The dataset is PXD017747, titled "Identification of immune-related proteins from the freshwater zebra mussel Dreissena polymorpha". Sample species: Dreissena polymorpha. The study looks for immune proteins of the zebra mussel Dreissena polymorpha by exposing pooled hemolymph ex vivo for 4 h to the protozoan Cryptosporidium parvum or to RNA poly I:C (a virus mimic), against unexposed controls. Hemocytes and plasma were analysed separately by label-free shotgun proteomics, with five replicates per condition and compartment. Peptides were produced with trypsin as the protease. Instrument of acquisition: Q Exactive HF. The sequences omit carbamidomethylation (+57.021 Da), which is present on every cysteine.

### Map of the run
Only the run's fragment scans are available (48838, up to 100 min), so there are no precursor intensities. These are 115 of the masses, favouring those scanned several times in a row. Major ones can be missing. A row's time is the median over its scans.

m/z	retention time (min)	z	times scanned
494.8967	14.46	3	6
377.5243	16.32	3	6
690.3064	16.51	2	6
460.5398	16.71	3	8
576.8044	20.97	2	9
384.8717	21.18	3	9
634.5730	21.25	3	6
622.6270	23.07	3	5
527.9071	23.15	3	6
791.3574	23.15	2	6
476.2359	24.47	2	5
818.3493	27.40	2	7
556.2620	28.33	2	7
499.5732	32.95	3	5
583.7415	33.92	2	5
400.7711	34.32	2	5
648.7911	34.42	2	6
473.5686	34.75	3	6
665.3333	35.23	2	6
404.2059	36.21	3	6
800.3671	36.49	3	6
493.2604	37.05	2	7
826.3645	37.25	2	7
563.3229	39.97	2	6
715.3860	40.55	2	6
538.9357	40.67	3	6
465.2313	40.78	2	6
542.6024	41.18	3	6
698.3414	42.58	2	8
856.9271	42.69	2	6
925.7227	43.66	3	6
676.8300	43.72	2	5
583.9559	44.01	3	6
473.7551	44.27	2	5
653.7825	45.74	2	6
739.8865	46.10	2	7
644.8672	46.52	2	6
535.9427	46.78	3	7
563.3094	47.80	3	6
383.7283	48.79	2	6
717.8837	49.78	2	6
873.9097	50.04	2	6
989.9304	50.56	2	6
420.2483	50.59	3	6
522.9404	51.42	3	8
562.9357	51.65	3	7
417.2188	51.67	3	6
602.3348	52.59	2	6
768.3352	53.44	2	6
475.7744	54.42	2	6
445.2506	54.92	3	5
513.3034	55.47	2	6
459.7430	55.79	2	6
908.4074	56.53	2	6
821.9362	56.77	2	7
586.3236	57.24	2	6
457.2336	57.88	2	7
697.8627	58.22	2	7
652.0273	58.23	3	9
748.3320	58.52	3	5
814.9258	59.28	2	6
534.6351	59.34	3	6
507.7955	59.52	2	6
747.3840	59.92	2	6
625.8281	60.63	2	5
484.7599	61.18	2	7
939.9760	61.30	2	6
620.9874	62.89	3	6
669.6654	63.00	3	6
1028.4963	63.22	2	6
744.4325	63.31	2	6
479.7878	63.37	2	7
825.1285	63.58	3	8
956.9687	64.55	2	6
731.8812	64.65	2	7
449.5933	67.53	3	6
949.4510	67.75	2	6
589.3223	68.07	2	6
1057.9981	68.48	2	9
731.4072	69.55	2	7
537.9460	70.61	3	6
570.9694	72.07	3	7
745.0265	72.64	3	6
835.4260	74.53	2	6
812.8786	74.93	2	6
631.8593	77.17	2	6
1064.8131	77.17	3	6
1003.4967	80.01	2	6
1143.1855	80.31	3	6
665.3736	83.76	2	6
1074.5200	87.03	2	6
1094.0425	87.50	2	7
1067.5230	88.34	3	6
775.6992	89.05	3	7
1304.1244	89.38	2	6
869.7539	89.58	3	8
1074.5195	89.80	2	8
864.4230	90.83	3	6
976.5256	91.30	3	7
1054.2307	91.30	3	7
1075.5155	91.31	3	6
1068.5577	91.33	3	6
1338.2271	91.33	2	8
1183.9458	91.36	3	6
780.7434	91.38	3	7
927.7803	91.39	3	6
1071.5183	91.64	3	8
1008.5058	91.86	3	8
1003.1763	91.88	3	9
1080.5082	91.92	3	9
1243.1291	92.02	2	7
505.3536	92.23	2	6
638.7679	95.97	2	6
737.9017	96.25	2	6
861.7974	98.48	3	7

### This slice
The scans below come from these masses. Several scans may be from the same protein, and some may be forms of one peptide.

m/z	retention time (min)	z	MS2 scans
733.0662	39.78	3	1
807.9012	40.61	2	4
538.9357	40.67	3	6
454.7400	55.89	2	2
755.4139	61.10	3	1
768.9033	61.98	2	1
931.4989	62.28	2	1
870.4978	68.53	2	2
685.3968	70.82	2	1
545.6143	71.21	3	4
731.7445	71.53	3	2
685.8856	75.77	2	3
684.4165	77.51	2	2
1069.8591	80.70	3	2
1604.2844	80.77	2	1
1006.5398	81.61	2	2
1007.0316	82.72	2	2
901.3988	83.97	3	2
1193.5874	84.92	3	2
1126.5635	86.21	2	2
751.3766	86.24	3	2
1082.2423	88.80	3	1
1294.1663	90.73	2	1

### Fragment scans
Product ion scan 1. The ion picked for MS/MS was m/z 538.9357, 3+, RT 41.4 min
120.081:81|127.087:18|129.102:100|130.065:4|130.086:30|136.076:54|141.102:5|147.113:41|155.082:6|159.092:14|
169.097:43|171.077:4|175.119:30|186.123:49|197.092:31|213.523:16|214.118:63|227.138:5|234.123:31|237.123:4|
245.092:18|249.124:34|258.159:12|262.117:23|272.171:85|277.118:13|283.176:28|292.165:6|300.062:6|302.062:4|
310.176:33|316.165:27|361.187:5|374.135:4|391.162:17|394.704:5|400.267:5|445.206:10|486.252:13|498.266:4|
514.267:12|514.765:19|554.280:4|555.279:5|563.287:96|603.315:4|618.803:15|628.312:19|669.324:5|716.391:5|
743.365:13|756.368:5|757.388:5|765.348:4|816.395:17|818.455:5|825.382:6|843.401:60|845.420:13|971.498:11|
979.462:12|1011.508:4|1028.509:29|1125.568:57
Matched peaks:
y1+ +K	147.11
y2+ +Y	310.18
y4+ +GF	514.27
y5+ +N	628.31
y6+ +Q	756.37
y7+ +S	843.40
y8+ +K	971.50
y8++	486.25
y9+ +G	1028.51
y9++	514.77
y10+ +P	1125.57
y10++	563.29
b2+ +VN	214.12
b3+ +F	361.19
y1-H2O+	129.10
y1-NH3+	130.09
y2-H2O+	292.17
y4-NH3++	249.12
y7-H2O+	825.38
y10-H2O++	554.28
y11-H2O++	618.80
b2-NH3+	197.09
a2+	186.12
int. PG-CO	127.09
int. PG	155.08
int. NF-CO	234.12
int. NF	262.12
int. FE	277.12
int. PGK	283.18
int. NFE	391.16
int. PGKSQ	498.27
imm F	120.08
imm Y	136.08
Hits: {"VNFEPGKSQNGFYK": 0.99}
Protein: Uncharacterized protein (DPMN_187041, A0A9D4I8P9)

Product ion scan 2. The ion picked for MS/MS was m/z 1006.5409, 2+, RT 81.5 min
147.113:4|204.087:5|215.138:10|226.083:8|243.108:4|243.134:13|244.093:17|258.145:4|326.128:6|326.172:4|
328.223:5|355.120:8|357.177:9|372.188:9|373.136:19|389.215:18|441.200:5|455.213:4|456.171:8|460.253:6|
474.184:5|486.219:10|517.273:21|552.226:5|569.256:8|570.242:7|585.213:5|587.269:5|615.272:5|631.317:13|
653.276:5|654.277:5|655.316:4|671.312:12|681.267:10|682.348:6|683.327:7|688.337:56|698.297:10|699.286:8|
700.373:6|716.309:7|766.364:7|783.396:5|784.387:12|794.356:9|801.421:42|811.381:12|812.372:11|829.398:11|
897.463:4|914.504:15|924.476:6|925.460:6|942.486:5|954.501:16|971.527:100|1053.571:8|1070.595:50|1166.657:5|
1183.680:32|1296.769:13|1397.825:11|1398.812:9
Matched peaks:
y1+ +K	147.11
y3+ +NQ	389.22
y4+ +A	460.25
y5+ +G	517.27
y6+ +N	631.32
y7+ +G	688.34
y8+ +L	801.42
y9+ +I	914.50
y10+ +G	971.53
y11+ +V	1070.60
y12+ +L	1183.68
y13+ +L	1296.77
b2+ +LE	243.13
b3+ +N	357.18
b4+ +E	486.22
b6+ +ET	716.31
b7+ +L	829.40
b8+ +L	942.49
y2-NH3+	258.15
y3-NH3+	372.19
y7-NH3+	671.31
y10-NH3+	954.50
y11-NH3+	1053.57
y12-NH3+	1166.66
b6-H2O+	698.30
b6-NH3+	699.29
b7-H2O+	811.38
b7-NH3+	812.37
b8-H2O+	924.48
b8-NH3+	925.46
a2+	215.14
int. EN-H2O	226.08
int. NQ	243.11
int. EN	244.09
int. TLL	328.22
int. ENE	373.14
int. NEET	474.18
Hits: {"LENEETLLVGILGNGANQK": 0.99}
Protein: Uncharacterized protein (DPMN_187041, A0A9D4I8P9)

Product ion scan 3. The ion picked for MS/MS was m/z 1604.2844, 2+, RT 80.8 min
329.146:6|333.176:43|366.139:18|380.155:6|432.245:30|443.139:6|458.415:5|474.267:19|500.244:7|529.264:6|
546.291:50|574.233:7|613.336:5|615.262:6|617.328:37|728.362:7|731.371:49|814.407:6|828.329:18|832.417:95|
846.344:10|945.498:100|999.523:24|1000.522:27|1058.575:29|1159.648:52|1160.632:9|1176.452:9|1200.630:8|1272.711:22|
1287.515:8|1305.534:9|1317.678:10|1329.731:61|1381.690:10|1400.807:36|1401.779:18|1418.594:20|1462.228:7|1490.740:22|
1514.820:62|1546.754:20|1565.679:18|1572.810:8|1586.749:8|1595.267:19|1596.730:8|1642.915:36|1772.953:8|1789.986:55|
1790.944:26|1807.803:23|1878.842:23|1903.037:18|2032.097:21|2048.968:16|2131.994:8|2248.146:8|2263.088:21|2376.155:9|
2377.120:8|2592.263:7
Matched peaks:
y3+ +DAK	333.18
y4+ +V	432.25
y5+ +N	546.29
y6+ +A	617.33
y7+ +N	731.37
y8+ +T	832.42
y9+ +L	945.50
y10+ +I	1058.58
y11+ +T	1159.65
y12+ +L	1272.71
y13+ +G	1329.73
y15+ +NA	1514.82
y16+ +K	1642.92
y17+ +F	1789.99
y18+ +I	1903.04
y19+ +E	2032.10
y21+ +SE	2248.15
y26++	1317.68
y28++ +GA	1381.69
y31++ +LGC	1546.75
b6+	574.23
b10+	846.34
b13+ +NSE	1176.45
b15+ +EI	1418.59
b16+ +F	1565.68
b18+ +KN	1807.80
b19+ +A	1878.84
b21+ +GL	2048.97
b23+ +TI	2263.09
b24+ +L	2376.16
y5-NH3+	529.26
y8-H2O+	814.41
y17-NH3+	1772.95
b10-H2O+	828.33
b14-H2O+	1287.52
b22-H2O+	2131.99
precursor-H2O++	1595.27
int. NVD	329.15
Hits: {"DLGCGAGGGTNSEEIFKNAGLTILTNANVDAK": 0.99}
Protein: Uncharacterized protein (DPMN_187041, A0A9D4I8P9)

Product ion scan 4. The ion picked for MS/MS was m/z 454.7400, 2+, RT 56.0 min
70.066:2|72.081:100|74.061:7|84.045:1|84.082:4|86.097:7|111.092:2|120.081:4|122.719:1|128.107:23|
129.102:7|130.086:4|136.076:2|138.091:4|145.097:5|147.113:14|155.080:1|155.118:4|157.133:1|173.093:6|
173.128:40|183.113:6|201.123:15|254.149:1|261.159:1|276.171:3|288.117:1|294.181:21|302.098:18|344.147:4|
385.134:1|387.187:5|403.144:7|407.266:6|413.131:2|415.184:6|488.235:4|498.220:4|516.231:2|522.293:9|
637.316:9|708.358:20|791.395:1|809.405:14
Matched peaks:
y1+ +K	147.11
y2+ +F	294.18
y3+ +L	407.27
y4+ +D	522.29
y5+ +D	637.32
y6+ +A	708.36
y7+ +T	809.41
b2+ +VT	201.12
b4+ +AD	387.19
y1-H2O+	129.10
y1-NH3+	130.09
y2-H2O+	276.17
y7-H2O+	791.40
b2-H2O+	183.11
b3-H2O+	254.15
a2+	173.13
int. TA-CO	145.10
int. TA-H2O	155.08
int. TA	173.09
int. LF	261.16
int. TAD	288.12
int. ADD	302.10
int. DDL	344.15
int. TADD	403.14
int. ADDL	415.18
imm V	72.08
imm T	74.06
imm K-NH3	84.08
imm L/I	86.10
imm F	120.08
Hits: {"VTADDLFK": 0.99}
Protein: Uncharacterized protein (DPMN_187041, A0A9D4I8P9)

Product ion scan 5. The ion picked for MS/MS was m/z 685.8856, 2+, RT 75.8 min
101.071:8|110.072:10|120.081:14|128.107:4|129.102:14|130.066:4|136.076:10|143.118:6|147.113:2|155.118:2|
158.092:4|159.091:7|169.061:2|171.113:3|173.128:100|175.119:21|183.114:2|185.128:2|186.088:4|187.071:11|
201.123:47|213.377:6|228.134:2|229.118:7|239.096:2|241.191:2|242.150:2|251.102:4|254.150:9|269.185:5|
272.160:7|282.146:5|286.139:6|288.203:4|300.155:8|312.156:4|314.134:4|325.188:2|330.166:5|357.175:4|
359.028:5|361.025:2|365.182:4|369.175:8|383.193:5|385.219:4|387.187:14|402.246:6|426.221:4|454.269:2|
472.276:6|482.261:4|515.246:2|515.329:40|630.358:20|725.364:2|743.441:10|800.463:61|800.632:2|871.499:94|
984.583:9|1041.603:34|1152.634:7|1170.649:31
Matched peaks:
y1+ +R	175.12
y2+ +I	288.20
y3+ +N	402.25
y4+ +I	515.33
y5+ +D	630.36
y6+ +L	743.44
y7+ +G	800.46
y8+ +A	871.50
y9+ +I	984.58
y10+ +G	1041.60
y11+ +E	1170.65
b2+ +TV	201.12
b3+ +E	330.17
b4+ +G	387.19
y1-NH3+	158.09
y3-NH3+	385.22
y11-H2O+	1152.63
b2-H2O+	183.11
b3-H2O+	312.16
b4-H2O+	369.18
b5-H2O+	482.26
a2+	173.13
int. GI-CO	143.12
int. EG-H2O	169.06
int. GI	171.11
int. IA	185.13
int. EG	187.07
int. IN	228.13
int. VE	229.12
int. GIA	242.15
int. EGI-H2O	282.15
int. VEG	286.14
int. EGI	300.16
int. AGLD	357.18
Hits: {"TVEGIAGLDINIR": 0.99}
Protein: Uncharacterized protein (DPMN_187041, A0A9D4I8P9)

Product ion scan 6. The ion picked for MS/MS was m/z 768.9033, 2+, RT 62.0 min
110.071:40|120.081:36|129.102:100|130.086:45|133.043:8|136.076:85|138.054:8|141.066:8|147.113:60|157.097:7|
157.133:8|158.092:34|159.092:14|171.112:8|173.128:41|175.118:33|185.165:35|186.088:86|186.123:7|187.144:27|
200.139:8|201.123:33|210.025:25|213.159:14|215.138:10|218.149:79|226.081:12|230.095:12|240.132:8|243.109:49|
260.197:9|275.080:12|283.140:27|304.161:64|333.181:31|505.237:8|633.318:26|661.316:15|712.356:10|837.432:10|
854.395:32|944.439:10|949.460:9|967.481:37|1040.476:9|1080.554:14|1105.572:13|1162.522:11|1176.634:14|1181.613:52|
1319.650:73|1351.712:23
Matched peaks: no assignments
Hits: none found

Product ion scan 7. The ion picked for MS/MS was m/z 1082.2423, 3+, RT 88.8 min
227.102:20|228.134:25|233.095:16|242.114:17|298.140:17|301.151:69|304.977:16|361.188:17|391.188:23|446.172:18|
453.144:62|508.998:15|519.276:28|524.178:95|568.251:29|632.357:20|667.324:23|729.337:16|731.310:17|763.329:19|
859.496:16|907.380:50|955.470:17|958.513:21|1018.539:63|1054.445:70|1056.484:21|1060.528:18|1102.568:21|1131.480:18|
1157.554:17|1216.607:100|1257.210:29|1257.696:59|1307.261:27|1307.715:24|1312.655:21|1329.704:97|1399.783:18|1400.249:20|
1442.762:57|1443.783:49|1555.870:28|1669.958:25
Matched peaks:
y3+ +EDK	391.19
y4+ +K	519.28
y5+ +L	632.36
y7+ +NI	859.50
y9+ +NE	1102.57
y10+ +N	1216.61
y11+ +L	1329.70
y12+ +L	1442.76
y13+ +L	1555.87
y22++	1257.21
y24++ +WV	1399.78
b3+ +GPS	242.11
b5+ +GM[+15.9949]	446.17
b7+ +WV	731.31
y11-NH3+	1312.66
b6-CH4SO+	568.25
b7-CH4SO+	667.32
b11-NH3+	1131.48
int. FNV	361.19
Hits: {"GPSGM[+15.9949]WVGFNVIDKALLLLNNENILKEDK as its M+1 isotope": 0.75, "GPSGM[+15.9949]WVGFN[+0.9840]VIDKALLLLNNENILKEDK": 0.10}
The 1 Da shift has two readings: isotope or deamidation.
Protein: Uncharacterized protein (DPMN_187041, A0A9D4I8P9)

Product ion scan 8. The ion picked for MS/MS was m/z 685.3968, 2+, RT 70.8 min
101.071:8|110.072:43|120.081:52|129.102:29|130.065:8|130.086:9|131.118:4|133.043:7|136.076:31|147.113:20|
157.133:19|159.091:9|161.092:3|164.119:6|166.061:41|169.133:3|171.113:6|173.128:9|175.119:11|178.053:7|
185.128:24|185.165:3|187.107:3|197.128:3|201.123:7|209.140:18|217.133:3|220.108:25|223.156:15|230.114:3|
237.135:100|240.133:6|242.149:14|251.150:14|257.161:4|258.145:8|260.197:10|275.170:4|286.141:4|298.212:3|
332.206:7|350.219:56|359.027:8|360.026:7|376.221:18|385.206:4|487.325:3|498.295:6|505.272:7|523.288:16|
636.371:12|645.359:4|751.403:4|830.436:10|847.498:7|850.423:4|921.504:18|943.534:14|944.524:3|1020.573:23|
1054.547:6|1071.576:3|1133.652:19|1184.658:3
Matched peaks:
y1+ +K	147.11
y2+ +L	260.20
y4+ +NI	487.33
y7+ +NND	830.44
y9+ +QL	1071.58
y10+ +L	1184.66
b2+ +AL	185.13
b3+ +L	298.21
y1-H2O+	129.10
y1-NH3+	130.09
y9-NH3+	1054.55
b6-NH3+	636.37
a2+	157.13
imm Q	101.07
Hits: {"ALLQLNNDNILK as its M+1 isotope": 0.99}
Protein: a variant or close relative of Uncharacterized protein (DPMN_187041, A0A9D4I8P9)

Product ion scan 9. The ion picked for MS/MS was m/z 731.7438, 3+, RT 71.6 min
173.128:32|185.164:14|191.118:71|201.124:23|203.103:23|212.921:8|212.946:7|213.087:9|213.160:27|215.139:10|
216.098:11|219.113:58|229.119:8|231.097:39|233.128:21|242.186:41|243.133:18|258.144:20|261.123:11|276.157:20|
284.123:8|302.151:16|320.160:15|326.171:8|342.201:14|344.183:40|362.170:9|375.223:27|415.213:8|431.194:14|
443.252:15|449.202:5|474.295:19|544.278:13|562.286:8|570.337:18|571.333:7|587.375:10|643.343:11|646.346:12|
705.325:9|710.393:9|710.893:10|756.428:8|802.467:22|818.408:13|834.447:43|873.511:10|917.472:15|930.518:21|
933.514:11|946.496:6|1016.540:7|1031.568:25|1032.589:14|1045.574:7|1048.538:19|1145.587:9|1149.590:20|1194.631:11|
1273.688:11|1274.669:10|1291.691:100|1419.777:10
Matched peaks:
y2+ +EK	276.16
y3+ +V	375.22
y4+ +V	474.30
y5+ +I	587.38
y7+ +SQ	802.47
y8+ +A	873.51
y9+ +G	930.52
y10+ +T	1031.57
y11+ +Y	1194.63
y12+ +P	1291.69
y12++	646.35
y13+ +K	1419.78
y13++	710.39
b2+ +FA	219.11
b3+ +T	320.16
b4+ +E	449.20
b5+ +L	562.29
y2-H2O+	258.14
y12-H2O+	1273.69
y12-NH3+	1274.67
b3-H2O+	302.15
b4-H2O+	431.19
b5-H2O+	544.28
b6-H2O+	643.34
b7-H2O+	756.43
b8-NH3++	443.25
a2+	191.12
int. LV-CO	185.16
int. VE-CO	201.12
int. TE-CO	203.10
int. TE-H2O	213.09
int. LV	213.16
int. EL-CO	215.14
int. SQ	216.10
int. VE	229.12
int. TE	231.10
int. PY-CO	233.13
int. LK	242.19
int. EL	243.13
int. PY	261.12
int. TEL-H2O	326.17
int. ELV	342.20
int. TEL	344.18
int. PYT	362.17
y13++ M+1	710.89
Hits: {"FATELVLKPYTGASQIVVEK": 0.99}
Protein: Uncharacterized protein (DPMN_187041, A0A9D4I8P9)

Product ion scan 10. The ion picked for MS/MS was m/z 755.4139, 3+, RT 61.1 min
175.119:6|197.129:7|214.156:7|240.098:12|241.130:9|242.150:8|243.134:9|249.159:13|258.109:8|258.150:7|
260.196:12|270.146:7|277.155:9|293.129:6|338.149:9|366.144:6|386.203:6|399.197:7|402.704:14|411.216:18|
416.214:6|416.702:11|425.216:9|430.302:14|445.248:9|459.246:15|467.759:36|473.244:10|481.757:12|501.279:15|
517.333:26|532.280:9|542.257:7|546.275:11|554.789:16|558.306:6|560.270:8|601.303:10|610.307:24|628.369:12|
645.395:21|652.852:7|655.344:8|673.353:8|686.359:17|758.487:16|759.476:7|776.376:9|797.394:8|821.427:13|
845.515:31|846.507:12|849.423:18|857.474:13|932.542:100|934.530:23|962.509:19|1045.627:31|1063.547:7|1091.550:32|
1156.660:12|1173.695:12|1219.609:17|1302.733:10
Matched peaks:
y2+ +IK	260.20
y4+ +GI	430.30
y5+ +S	517.33
y6+ +Q	645.40
y8+ +SI	845.52
y9+ +S	932.54
y10+ +I	1045.63
y11+ +Q	1173.70
y12+ +E	1302.73
b4+	501.28
b5+ +G	558.31
b6+ +Q	686.36
b7+ +Y	849.42
b7++	425.22
b8+ +L	962.51
b8++	481.76
b9+ +E	1091.55
b9++	546.28
b10+ +Q	1219.61
b10++	610.31
y6-NH3+	628.37
y11-NH3+	1156.66
b2-NH3+	241.13
b7-H2O++	416.21
b7-NH3++	416.70
b8-NH3++	473.24
b10-H2O++	601.30
a7+	821.43
int. QI-CO	214.16
int. EQ-H2O	240.10
int. QI	242.15
int. LE	243.13
int. YL-CO	249.16
int. EQ	258.11
int. YL	277.16
int. IQSG	386.20
Hits: {"TRKDGQYLEQISSIQSGIIK": 0.99}
Protein: Uncharacterized protein (DPMN_187041, A0A9D4I8P9)

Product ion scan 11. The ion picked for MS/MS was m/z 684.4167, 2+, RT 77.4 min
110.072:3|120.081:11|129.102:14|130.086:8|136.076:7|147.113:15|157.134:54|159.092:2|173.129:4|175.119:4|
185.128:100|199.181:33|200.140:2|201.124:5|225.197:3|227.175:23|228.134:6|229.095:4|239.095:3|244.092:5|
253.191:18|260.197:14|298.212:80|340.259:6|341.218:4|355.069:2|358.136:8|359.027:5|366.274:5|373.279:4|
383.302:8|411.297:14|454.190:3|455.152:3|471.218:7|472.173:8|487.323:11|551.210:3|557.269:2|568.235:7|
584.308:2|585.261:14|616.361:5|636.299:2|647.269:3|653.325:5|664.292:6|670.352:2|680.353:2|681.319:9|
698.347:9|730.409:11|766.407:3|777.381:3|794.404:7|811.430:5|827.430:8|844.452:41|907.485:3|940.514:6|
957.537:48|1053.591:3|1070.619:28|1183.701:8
Matched peaks:
y1+ +K	147.11
y2+ +L	260.20
y3+ +I	373.28
y4+ +N	487.32
y5+ +E	616.36
y6+ +N	730.41
y7+ +N	844.45
y8+ +L	957.54
y9+ +L	1070.62
y10+ +L	1183.70
b2+ +AL	185.13
b3+ +L	298.21
b4+ +L	411.30
y1-H2O+	129.10
y1-NH3+	130.09
y7-NH3+	827.43
y8-NH3+	940.51
y9-NH3+	1053.59
a2+	157.13
a4+	383.30
int. LL-CO	199.18
int. LN-CO	200.14
int. LL	227.18
int. LN	228.13
int. NN	229.10
int. NE	244.09
int. LLL	340.26
int. LLN	341.22
int. NNE	358.14
int. LNNE	471.22
Hits: {"ALLLLNNENILK": 0.99}
Protein: Uncharacterized protein (DPMN_187041, A0A9D4I8P9)

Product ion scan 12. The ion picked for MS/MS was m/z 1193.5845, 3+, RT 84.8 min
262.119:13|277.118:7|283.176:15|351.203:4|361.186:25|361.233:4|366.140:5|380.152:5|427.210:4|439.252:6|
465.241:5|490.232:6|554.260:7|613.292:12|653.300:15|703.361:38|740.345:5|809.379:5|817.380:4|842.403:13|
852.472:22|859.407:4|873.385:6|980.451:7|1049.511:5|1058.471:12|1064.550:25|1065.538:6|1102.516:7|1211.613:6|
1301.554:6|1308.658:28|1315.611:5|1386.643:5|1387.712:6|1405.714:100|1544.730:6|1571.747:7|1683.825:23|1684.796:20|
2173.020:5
Matched peaks:
y7+	852.47
y9+ +PD	1064.55
y10+ +F	1211.61
y11+ +P	1308.66
y12+ +P	1405.71
y12++	703.36
y27++	1544.73
b3+ +VNF	361.19
b4+ +E	490.23
b10+	1102.52
b19+	2173.02
y12-H2O+	1387.71
b8-NH3+	842.40
int. NF	262.12
int. FE	277.12
int. PGK	283.18
int. PPFPD	554.26
int. PGKSQN[+0.9840]	613.29
Hits: {"VNFEPGKSQN[+0.9840]GFYKGEFELPPFPDFGTWTIK as its M+1 isotope": 0.85}
Protein: Uncharacterized protein (DPMN_187041, A0A9D4I8P9)

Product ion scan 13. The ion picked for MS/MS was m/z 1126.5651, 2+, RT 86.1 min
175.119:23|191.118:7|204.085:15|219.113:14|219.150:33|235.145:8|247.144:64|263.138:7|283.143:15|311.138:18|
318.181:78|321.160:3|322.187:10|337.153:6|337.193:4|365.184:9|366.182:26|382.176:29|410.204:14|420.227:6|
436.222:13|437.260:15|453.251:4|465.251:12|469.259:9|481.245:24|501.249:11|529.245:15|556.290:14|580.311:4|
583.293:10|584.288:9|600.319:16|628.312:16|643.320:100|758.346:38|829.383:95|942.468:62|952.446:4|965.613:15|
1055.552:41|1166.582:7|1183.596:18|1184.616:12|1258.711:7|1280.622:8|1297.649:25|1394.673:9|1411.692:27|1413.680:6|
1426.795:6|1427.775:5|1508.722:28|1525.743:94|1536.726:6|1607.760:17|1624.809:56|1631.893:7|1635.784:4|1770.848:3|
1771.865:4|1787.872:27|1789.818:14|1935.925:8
Matched peaks:
y1+ +R	175.12
y2+ +F	322.19
y3+ +F	469.26
y4+ +S	556.29
y5+ +S	643.32
y6+ +D	758.35
y7+ +A	829.38
y8+ +I	942.47
y9+ +L	1055.55
y11+ +NQ	1297.65
y12+ +N	1411.69
y13+ +N	1525.74
y14+ +V	1624.81
y15+ +Y	1787.87
b2+ +VF	247.14
b3+ +A	318.18
b4+ +F	465.25
b5+ +Y	628.31
y10-NH3+	1166.58
y11-NH3+	1280.62
y12-NH3+	1394.67
y13-NH3+	1508.72
y15-NH3+	1770.85
a2+	219.15
a5+	600.32
int. FA-CO	191.12
int. FA	219.11
int. YV-CO	235.15
int. YV	263.14
int. FY-CO	283.14
int. FY	311.14
int. FAF	366.18
int. AFY	382.18
int. FYV	410.20
int. AFYV	481.25
int. FAFY	529.25
y15-NH3+ M+1	1771.87
Hits: {"VFAFYVNNNQLIADSSFFR": 0.99}
Protein: Uncharacterized protein (DPMN_187041, A0A9D4I8P9)

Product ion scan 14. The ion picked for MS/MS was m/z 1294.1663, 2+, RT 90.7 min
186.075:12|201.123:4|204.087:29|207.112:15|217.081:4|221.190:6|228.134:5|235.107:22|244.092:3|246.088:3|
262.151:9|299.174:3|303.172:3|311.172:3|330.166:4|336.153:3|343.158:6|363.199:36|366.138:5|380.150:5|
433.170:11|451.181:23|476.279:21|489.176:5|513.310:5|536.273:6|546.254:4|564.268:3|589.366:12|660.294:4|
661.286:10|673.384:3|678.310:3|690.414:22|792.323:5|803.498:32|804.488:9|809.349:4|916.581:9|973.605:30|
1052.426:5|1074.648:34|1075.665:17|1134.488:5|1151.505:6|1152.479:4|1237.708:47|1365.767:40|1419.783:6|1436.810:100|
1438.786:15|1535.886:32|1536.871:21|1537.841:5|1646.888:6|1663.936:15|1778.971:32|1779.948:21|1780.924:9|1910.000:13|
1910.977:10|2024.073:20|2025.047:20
Matched peaks:
y2+ +SR	262.15
y3+ +T	363.20
y4+ +I	476.28
y5+ +L	589.37
y6+ +T	690.41
y7+ +L	803.50
y8+ +I	916.58
y9+ +G	973.61
y10+ +T	1074.65
y11+ +Y	1237.71
y12+ +Q	1365.77
y13+ +A	1436.81
y14+ +V	1535.89
y15+ +Q	1663.94
y16+ +D	1778.97
y17+ +M	1910.00
y18+ +N	2024.07
b2+ +AY	235.11
b3+ +T	336.15
b4+ +D	451.18
b5+ +I	564.27
b6+ +N	678.31
b7+ +M	809.35
b9+ +DQ	1052.43
b10+ +V	1151.51
y6-NH3+	673.38
y13-NH3+	1419.78
y15-NH3+	1646.89
b4-H2O+	433.17
b5-H2O+	546.25
b6-H2O+	660.29
b6-NH3+	661.29
b7-NH3+	792.32
b10-NH3+	1134.49
a2+	207.11
a5+	536.27
int. TD	217.08
int. IN	228.13
int. DQ	244.09
int. NM	246.09
int. TDI	330.17
int. NMDQ	489.18
Hits: {"AYTDINMDQVAQYTGILTLITSR": 0.90}
Protein: Uncharacterized protein (DPMN_187041, A0A9D4I8P9)

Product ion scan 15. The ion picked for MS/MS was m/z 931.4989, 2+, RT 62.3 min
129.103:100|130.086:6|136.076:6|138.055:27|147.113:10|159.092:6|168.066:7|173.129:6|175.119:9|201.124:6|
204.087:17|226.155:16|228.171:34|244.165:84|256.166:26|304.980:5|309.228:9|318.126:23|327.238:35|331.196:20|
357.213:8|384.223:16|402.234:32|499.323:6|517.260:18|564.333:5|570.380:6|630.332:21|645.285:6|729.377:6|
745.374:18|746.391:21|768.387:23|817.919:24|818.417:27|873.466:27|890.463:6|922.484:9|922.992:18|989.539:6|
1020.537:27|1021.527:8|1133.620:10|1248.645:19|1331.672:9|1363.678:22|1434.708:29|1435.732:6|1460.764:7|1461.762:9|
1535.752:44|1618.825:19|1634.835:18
Matched peaks:
y1+ +K	147.11
y2+ +P	244.17
y3+ +S	331.20
y4+ +A	402.23
y5+ +D	517.26
y7+ +DI	745.37
y8+ +K	873.47
y9+ +F	1020.54
y10+ +L	1133.62
y11+ +D	1248.65
y12+ +D	1363.68
y13+ +A	1434.71
y14+ +T	1535.75
y14++	768.39
y15+ +V	1634.84
y15++	817.92
b2+ +VK	228.17
b3+ +V	327.24
b5+ +TA	499.32
b7+ +DD	729.38
b9+ +LF	989.54
b13+	1460.76
b15+ +AS	1618.83
y1-H2O+	129.10
y1-NH3+	130.09
y2-H2O+	226.16
y4-H2O+	384.22
b3-H2O+	309.23
precursor-H2O++	922.48
precursor-NH3++	922.99
int. VT-CO	173.13
int. VT	201.12
int. KDI	357.21
y15++ M+1	818.42
b13+ M+1	1461.76
Hits: {"VKVTADDLFKDIDASPK": 0.99}
Protein: Uncharacterized protein (DPMN_187041, A0A9D4I8P9)

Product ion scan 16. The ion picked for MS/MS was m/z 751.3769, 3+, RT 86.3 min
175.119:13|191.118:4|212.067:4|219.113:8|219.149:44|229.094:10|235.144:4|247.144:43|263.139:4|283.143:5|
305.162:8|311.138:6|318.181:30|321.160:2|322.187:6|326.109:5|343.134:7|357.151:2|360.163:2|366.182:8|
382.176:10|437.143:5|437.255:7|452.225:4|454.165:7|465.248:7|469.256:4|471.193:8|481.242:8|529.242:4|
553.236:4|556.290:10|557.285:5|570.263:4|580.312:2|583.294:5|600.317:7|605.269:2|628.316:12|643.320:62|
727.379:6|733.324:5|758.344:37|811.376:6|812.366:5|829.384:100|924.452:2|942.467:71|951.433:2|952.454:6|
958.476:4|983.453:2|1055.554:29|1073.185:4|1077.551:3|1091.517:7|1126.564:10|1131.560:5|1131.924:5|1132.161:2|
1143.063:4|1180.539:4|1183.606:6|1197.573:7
Same neutral mass as scan 13, at another charge and at about the same time. Shared peaks include that scan's y2+, y3+, y4+, y5+, y6+, y7+, y8+ and y9+.
Matched peaks:
y1+ +R	175.12
y2+ +F	322.19
y3+ +F	469.26
y4+ +S	556.29
y5+ +S	643.32
y6+ +D	758.34
y7+ +A	829.38
y8+ +I	942.47
y9+ +L	1055.55
y10+ +Q	1183.61
b2+ +VF	247.14
b3+ +A	318.18
b4+ +F	465.25
b5+ +Y	628.32
b6+ +V	727.38
b10+	1197.57
y2-NH3+	305.16
y3-NH3+	452.23
y7-H2O+	811.38
y7-NH3+	812.37
y8-H2O+	924.45
b10-NH3+	1180.54
a2+	219.15
a4+	437.26
a5+	600.32
precursor++	1126.56
int. FA-CO	191.12
int. FA	219.11
int. NN	229.09
int. YV-CO	235.14
int. YV	263.14
int. FY-CO	283.14
int. FY	311.14
int. NNN	343.13
int. NNQ	357.15
int. FAF	366.18
int. AFY	382.18
int. NNNQ	471.19
int. AFYV	481.24
int. FAFY	529.24
Hits: {"VFAFYVNNNQLIADSSFFR": 0.99}
Protein: Uncharacterized protein (DPMN_187041, A0A9D4I8P9)

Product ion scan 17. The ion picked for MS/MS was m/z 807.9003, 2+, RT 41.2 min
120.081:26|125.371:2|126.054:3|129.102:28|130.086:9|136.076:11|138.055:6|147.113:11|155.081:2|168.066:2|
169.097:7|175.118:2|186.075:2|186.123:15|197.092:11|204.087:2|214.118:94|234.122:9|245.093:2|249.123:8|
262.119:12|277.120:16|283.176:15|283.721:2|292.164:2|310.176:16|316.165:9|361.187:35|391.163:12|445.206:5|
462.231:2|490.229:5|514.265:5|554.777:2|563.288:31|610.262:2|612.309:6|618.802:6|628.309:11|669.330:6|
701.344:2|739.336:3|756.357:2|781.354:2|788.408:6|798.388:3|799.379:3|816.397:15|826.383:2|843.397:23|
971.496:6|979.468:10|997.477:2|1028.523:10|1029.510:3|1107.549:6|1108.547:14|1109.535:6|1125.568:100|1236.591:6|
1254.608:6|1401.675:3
The same neutral mass as scan 1, in a different charge state and at about the same time. Shared peaks include that scan's y2+, y4+, y5+, y7+, y8+, y9+, y10+ and y10++.
Matched peaks:
y1+ +K	147.11
y2+ +Y	310.18
y4+ +GF	514.27
y5+ +N	628.31
y7+ +SQ	843.40
y8+ +K	971.50
y9+ +G	1028.52
y10+ +P	1125.57
y10++	563.29
y11+ +E	1254.61
y12+ +F	1401.68
y12++	701.34
b2+ +VN	214.12
b3+ +F	361.19
b4+ +E	490.23
y1-H2O+	129.10
y1-NH3+	130.09
y2-H2O+	292.16
y6-NH3+	739.34
y10-H2O+	1107.55
y10-NH3+	1108.55
y10-NH3++	554.78
y11-H2O+	1236.59
y11-H2O++	618.80
b2-NH3+	197.09
a2+	186.12
a4+	462.23
precursor-NH3++	799.38
int. PG	155.08
int. NF-CO	234.12
int. FE-CO	249.12
int. NF	262.12
int. FE	277.12
int. PGK	283.18
int. NFE	391.16
int. PGKSQN	612.31
imm F	120.08
imm Y	136.08
Hits: {"VNFEPGKSQNGFYK": 0.99}
Protein: Uncharacterized protein (DPMN_187041, A0A9D4I8P9)

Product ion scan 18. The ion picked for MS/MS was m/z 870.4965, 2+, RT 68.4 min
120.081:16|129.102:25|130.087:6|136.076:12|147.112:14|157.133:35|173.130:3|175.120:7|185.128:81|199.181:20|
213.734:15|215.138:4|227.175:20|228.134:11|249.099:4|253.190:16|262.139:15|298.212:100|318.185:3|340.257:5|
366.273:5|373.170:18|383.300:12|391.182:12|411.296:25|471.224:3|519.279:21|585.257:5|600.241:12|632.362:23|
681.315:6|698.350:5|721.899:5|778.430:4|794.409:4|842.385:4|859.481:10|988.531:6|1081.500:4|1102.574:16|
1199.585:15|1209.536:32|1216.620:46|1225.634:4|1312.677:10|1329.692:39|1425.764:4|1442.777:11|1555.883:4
Compared with scan 11, this peptide measures about 372.16 Da heavier. Recurring here: scan 11's b2+, b3+, b4+ and y1+. Shifted by that mass: scan 11's y2+ to 632.36 (y5+ here), y4+ to 859.48 (y7+ here), y5+ to 988.53 (y8+ here), y6+ to 1102.57 (y9+ here), y7+ to 1216.62 (y10+ here).
Matched peaks:
y1+ +K	147.11
y2+ +D	262.14
y3+ +E	391.18
y4+ +K	519.28
y5+ +L	632.36
y7+ +NI	859.48
y8+ +E	988.53
y9+ +N	1102.57
y10+ +N	1216.62
y11+ +L	1329.69
y12+ +L	1442.78
y12++	721.90
y13+ +L	1555.88
y13++	778.43
b2+ +AL	185.13
b3+ +L	298.21
b4+ +L	411.30
y1-H2O+	129.10
y1-NH3+	130.09
y3-H2O+	373.17
y10-NH3+	1199.59
y11-NH3+	1312.68
y12-NH3+	1425.76
a2+	157.13
a4+	383.30
int. LL-CO	199.18
int. LL	227.18
int. LN	228.13
int. LLL	340.26
Hits: {"ALLLLNNENILKEDK": 0.99}
Protein: Uncharacterized protein (DPMN_187041, A0A9D4I8P9)

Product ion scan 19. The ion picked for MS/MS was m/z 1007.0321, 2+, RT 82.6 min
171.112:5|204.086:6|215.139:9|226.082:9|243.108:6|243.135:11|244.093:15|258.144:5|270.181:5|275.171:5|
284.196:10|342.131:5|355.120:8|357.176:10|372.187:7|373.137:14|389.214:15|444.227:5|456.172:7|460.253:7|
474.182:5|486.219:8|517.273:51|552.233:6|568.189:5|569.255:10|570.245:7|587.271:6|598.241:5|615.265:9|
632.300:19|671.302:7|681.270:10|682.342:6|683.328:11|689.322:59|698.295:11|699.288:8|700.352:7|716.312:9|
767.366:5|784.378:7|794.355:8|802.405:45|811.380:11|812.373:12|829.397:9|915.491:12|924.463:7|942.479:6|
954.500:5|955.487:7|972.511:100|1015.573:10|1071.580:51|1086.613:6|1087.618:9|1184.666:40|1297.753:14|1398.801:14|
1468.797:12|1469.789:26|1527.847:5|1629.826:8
Relative to scan 2, this peptide measures about 0.98 Da heavier. Shared peaks include scan 2's b3+, b4+, b6+, b7+, b8+, y3+, y4+ and y5+. Moved by the same mass: that scan's y6+ to 632.30, y7+ to 689.32, y8+ to 802.41, y9+ to 915.49, y10+ to 972.51.
Matched peaks:
y2+ +QK	275.17
y3+ +N	389.21
y4+ +A	460.25
y5+ +G	517.27
y6+ +N[+0.9840]	632.30
y7+ +G	689.32
y8+ +L	802.41
y9+ +I	915.49
y10+ +G	972.51
y11+ +V	1071.58
y12+ +L	1184.67
y13+ +L	1297.75
y14+ +T	1398.80
y15+ +E	1527.85
b2+ +LE	243.14
b3+ +N	357.18
b4+ +E	486.22
b5+ +E	615.27
b6+ +T	716.31
b7+ +L	829.40
b8+ +L	942.48
y2-NH3+	258.14
y3-NH3+	372.19
y10-NH3+	955.49
b5-NH3+	598.24
b6-H2O+	698.30
b6-NH3+	699.29
b7-H2O+	811.38
b7-NH3+	812.37
b8-H2O+	924.46
a2+	215.14
a5+	587.27
int. GI	171.11
int. EN-H2O	226.08
int. NQ	243.11
int. EN	244.09
int. LVG	270.18
int. GIL	284.20
int. ENE	373.14
int. NEET	474.18
Hits: {"LENEETLLVGILGN[+0.9840]GANQK": 0.99}
Protein: Uncharacterized protein (DPMN_187041, A0A9D4I8P9)

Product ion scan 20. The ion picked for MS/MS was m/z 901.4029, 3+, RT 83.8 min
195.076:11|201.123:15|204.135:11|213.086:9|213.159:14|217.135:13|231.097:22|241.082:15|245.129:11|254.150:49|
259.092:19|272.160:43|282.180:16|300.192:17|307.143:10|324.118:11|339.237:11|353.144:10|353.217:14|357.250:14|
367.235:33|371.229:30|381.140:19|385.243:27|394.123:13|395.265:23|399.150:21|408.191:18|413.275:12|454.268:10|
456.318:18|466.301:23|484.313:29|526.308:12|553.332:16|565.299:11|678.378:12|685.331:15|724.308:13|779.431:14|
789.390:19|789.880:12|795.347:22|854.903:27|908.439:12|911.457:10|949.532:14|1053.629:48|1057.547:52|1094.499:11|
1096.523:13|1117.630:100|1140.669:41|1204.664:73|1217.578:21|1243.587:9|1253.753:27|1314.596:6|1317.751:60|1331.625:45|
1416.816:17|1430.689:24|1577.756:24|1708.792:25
Matched peaks:
y5+	685.33
y8+ +PFK	1057.55
y9+ +C	1217.58
y10+ +N	1331.63
y11+ +V	1430.69
y12+ +F	1577.76
y13+ +M	1708.79
y13++	854.90
b2+ +EE	259.09
y10-NH3+	1314.60
b2-H2O+	241.08
b4-H2O+	399.15
a2+	231.10
int. DDY	394.12
Hits: {"EETGADDYIMFVNCPFKFEFSR": 0.90}
Protein: Uncharacterized protein (DPMN_187041, A0A9D4I8P9)

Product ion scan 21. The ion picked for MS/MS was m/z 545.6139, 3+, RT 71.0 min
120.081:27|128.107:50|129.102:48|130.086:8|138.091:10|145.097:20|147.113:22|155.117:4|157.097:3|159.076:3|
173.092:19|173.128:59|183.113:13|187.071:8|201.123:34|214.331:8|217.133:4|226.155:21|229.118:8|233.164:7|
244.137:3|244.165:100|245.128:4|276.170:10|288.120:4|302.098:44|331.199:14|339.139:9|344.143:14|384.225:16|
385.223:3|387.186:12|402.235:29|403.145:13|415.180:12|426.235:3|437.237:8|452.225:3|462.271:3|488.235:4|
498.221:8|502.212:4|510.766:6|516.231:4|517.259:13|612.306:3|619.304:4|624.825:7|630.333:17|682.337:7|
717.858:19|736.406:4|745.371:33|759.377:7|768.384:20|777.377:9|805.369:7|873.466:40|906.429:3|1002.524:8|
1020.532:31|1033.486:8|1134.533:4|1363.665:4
Against scan 15, this peptide measures about 227.16 Da lighter. Recurring here: scan 15's y3+, y4+, y5+, y7+, y8+, y9+, y12+ and y14++. Moved by the same mass: that scan's b7+ to 502.21 (b5+ here).
Matched peaks:
y1+ +K	147.11
y2+ +P	244.17
y3+ +S	331.20
y4+ +A	402.24
y5+ +D	517.26
y7+ +DI	745.37
y8+ +K	873.47
y8++	437.24
y9+ +F	1020.53
y9++	510.77
y11++ +DL	624.83
y12+ +D	1363.67
y12++	682.34
y13++ +A	717.86
y14++ +T	768.38
b2+ +VT	201.12
b4+ +AD	387.19
b5+ +D	502.21
y1-H2O+	129.10
y1-NH3+	130.09
y2-H2O+	226.16
y3-H2O++	157.10
y4-H2O+	384.23
y9-H2O+	1002.52
y14-H2O++	759.38
b2-H2O+	183.11
a2+	173.13
int. TA-CO	145.10
int. AS	159.08
int. TA	173.09
int. AD	187.07
int. DL	229.12
int. FK	276.17
int. TAD	288.12
int. ADD	302.10
int. DDL	344.14
int. TADD	403.15
int. ADDL	415.18
imm F	120.08
Hits: {"VTADDLFKDIDASPK": 0.99}
Protein: Uncharacterized protein (DPMN_187041, A0A9D4I8P9)

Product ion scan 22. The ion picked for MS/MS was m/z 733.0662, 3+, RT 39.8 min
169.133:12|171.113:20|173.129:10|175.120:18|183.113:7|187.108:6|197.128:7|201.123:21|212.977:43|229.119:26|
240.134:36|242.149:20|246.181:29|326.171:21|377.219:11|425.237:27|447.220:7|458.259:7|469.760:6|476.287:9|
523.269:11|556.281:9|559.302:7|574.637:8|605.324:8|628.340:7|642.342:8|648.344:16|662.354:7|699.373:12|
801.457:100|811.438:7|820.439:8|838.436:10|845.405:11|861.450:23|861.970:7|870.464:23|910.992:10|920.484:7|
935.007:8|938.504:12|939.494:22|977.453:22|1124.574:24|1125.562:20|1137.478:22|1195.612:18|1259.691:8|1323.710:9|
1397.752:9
Matched peaks:
y2+ +VK	246.18
y3+ +M	377.22
y4+ +V	476.29
y5+ +E	605.32
y7+ +PV	801.46
y8+ +H	938.50
y8++	469.76
y11+ +DAA	1195.61
y12+ +K	1323.71
y12++	662.35
y16++	870.46
b2+ +IS	201.12
b4+ +EK	458.26
b5+ +T	559.30
b12+	1259.69
b16++	861.45
b17++ +V	910.99
y8-H2O+	920.48
y15-NH3++	811.44
y16-NH3++	861.97
b2-H2O+	183.11
b6-H2O+	642.34
a2+	173.13
int. PV-CO	169.13
int. PV	197.13
int. VE	229.12
int. PVE	326.17
int. PVEV	425.24
int. PVEVM	556.28
Hits: {"ISEKTTTIKDAAHPVEVMVK": 0.99}
Protein: a variant or close relative of Uncharacterized protein (DPMN_187041, A0A9D4I8P9)

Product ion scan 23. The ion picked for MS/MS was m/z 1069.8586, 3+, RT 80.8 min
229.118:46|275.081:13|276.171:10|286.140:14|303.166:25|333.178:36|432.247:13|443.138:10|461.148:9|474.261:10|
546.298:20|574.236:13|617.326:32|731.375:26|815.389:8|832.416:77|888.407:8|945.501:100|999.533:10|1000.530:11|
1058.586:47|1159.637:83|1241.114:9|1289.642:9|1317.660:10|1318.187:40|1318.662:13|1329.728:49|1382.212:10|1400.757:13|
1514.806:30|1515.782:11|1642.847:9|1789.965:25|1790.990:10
The same neutral mass as scan 3, at another charge and at about the same time. Shared peaks include that scan's y8+, y9+, y10+, y11+, y13+, y15+, y17+ and y26++.
Matched peaks:
y3+ +DAK	333.18
y4+ +V	432.25
y5+ +N	546.30
y6+ +A	617.33
y7+ +N	731.38
y8+ +T	832.42
y9+ +L	945.50
y10+ +I	1058.59
y11+ +T	1159.64
y13+ +GL	1329.73
y14+ +A	1400.76
y15+ +N	1514.81
y17+ +FK	1789.97
y26++	1317.66
b2+ +DL	229.12
b3+ +G	286.14
b6+ +CGA	574.24
y8-NH3+	815.39
int. GCG	275.08
int. FK	276.17
Hits: {"DLGCGAGGGTNSEEIFKNAGLTILTNANVDAK": 0.99}
Protein: Uncharacterized protein (DPMN_187041, A0A9D4I8P9)

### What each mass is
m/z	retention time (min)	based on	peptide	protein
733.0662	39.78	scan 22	ISEKTTTIKDAAHPVEVMVK	a variant or close relative of Uncharacterized protein (A0A9D4I8P9)
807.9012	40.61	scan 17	VNFEPGKSQNGFYK	Uncharacterized protein (A0A9D4I8P9)
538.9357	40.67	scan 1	VNFEPGKSQNGFYK	Uncharacterized protein (A0A9D4I8P9)
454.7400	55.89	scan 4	VTADDLFK	Uncharacterized protein (A0A9D4I8P9)
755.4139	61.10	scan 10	TRKDGQYLEQISSIQSGIIK	Uncharacterized protein (A0A9D4I8P9)
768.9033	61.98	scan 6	no label	-
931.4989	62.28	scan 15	VKVTADDLFKDIDASPK	Uncharacterized protein (A0A9D4I8P9)
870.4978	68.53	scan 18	ALLLLNNENILKEDK	Uncharacterized protein (A0A9D4I8P9)
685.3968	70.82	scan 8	ALLQLNNDNILK as its M+1 isotope	a variant or close relative of Uncharacterized protein (A0A9D4I8P9)
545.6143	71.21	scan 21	VTADDLFKDIDASPK	Uncharacterized protein (A0A9D4I8P9)
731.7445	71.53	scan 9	FATELVLKPYTGASQIVVEK	Uncharacterized protein (A0A9D4I8P9)
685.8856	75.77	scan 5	TVEGIAGLDINIR	Uncharacterized protein (A0A9D4I8P9)
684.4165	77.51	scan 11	ALLLLNNENILK	Uncharacterized protein (A0A9D4I8P9)
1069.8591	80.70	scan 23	DLGCGAGGGTNSEEIFKNAGLTILTNANVDAK	Uncharacterized protein (A0A9D4I8P9)
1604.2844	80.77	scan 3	DLGCGAGGGTNSEEIFKNAGLTILTNANVDAK	Uncharacterized protein (A0A9D4I8P9)
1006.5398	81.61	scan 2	LENEETLLVGILGNGANQK	Uncharacterized protein (A0A9D4I8P9)
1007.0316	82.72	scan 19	LENEETLLVGILGN[+0.9840]GANQK	Uncharacterized protein (A0A9D4I8P9)
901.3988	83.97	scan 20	EETGADDYIMFVNCPFKFEFSR	Uncharacterized protein (A0A9D4I8P9)
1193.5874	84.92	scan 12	VNFEPGKSQN[+0.9840]GFYKGEFELPPFPDFGTWTIK as its M+1 isotope	Uncharacterized protein (A0A9D4I8P9)
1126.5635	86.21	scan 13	VFAFYVNNNQLIADSSFFR	Uncharacterized protein (A0A9D4I8P9)
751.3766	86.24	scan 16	VFAFYVNNNQLIADSSFFR	Uncharacterized protein (A0A9D4I8P9)
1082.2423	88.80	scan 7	GPSGM[+15.9949]WVGFNVIDKALLLLNNENILKEDK as its M+1 isotope (uncertain)	Uncharacterized protein (A0A9D4I8P9)
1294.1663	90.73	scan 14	AYTDINMDQVAQYTGILTLITSR	Uncharacterized protein (A0A9D4I8P9)

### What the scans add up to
- Scans 1, 2, 3, 4, 5, 7, 8, 9, 10, 11, 12, 13, 14, 15, 16, 17, 18, 19, 20, 21, 22 and 23: 18 peptides of Uncharacterized protein (DPMN_187041, A0A9D4I8P9) or of its close relatives.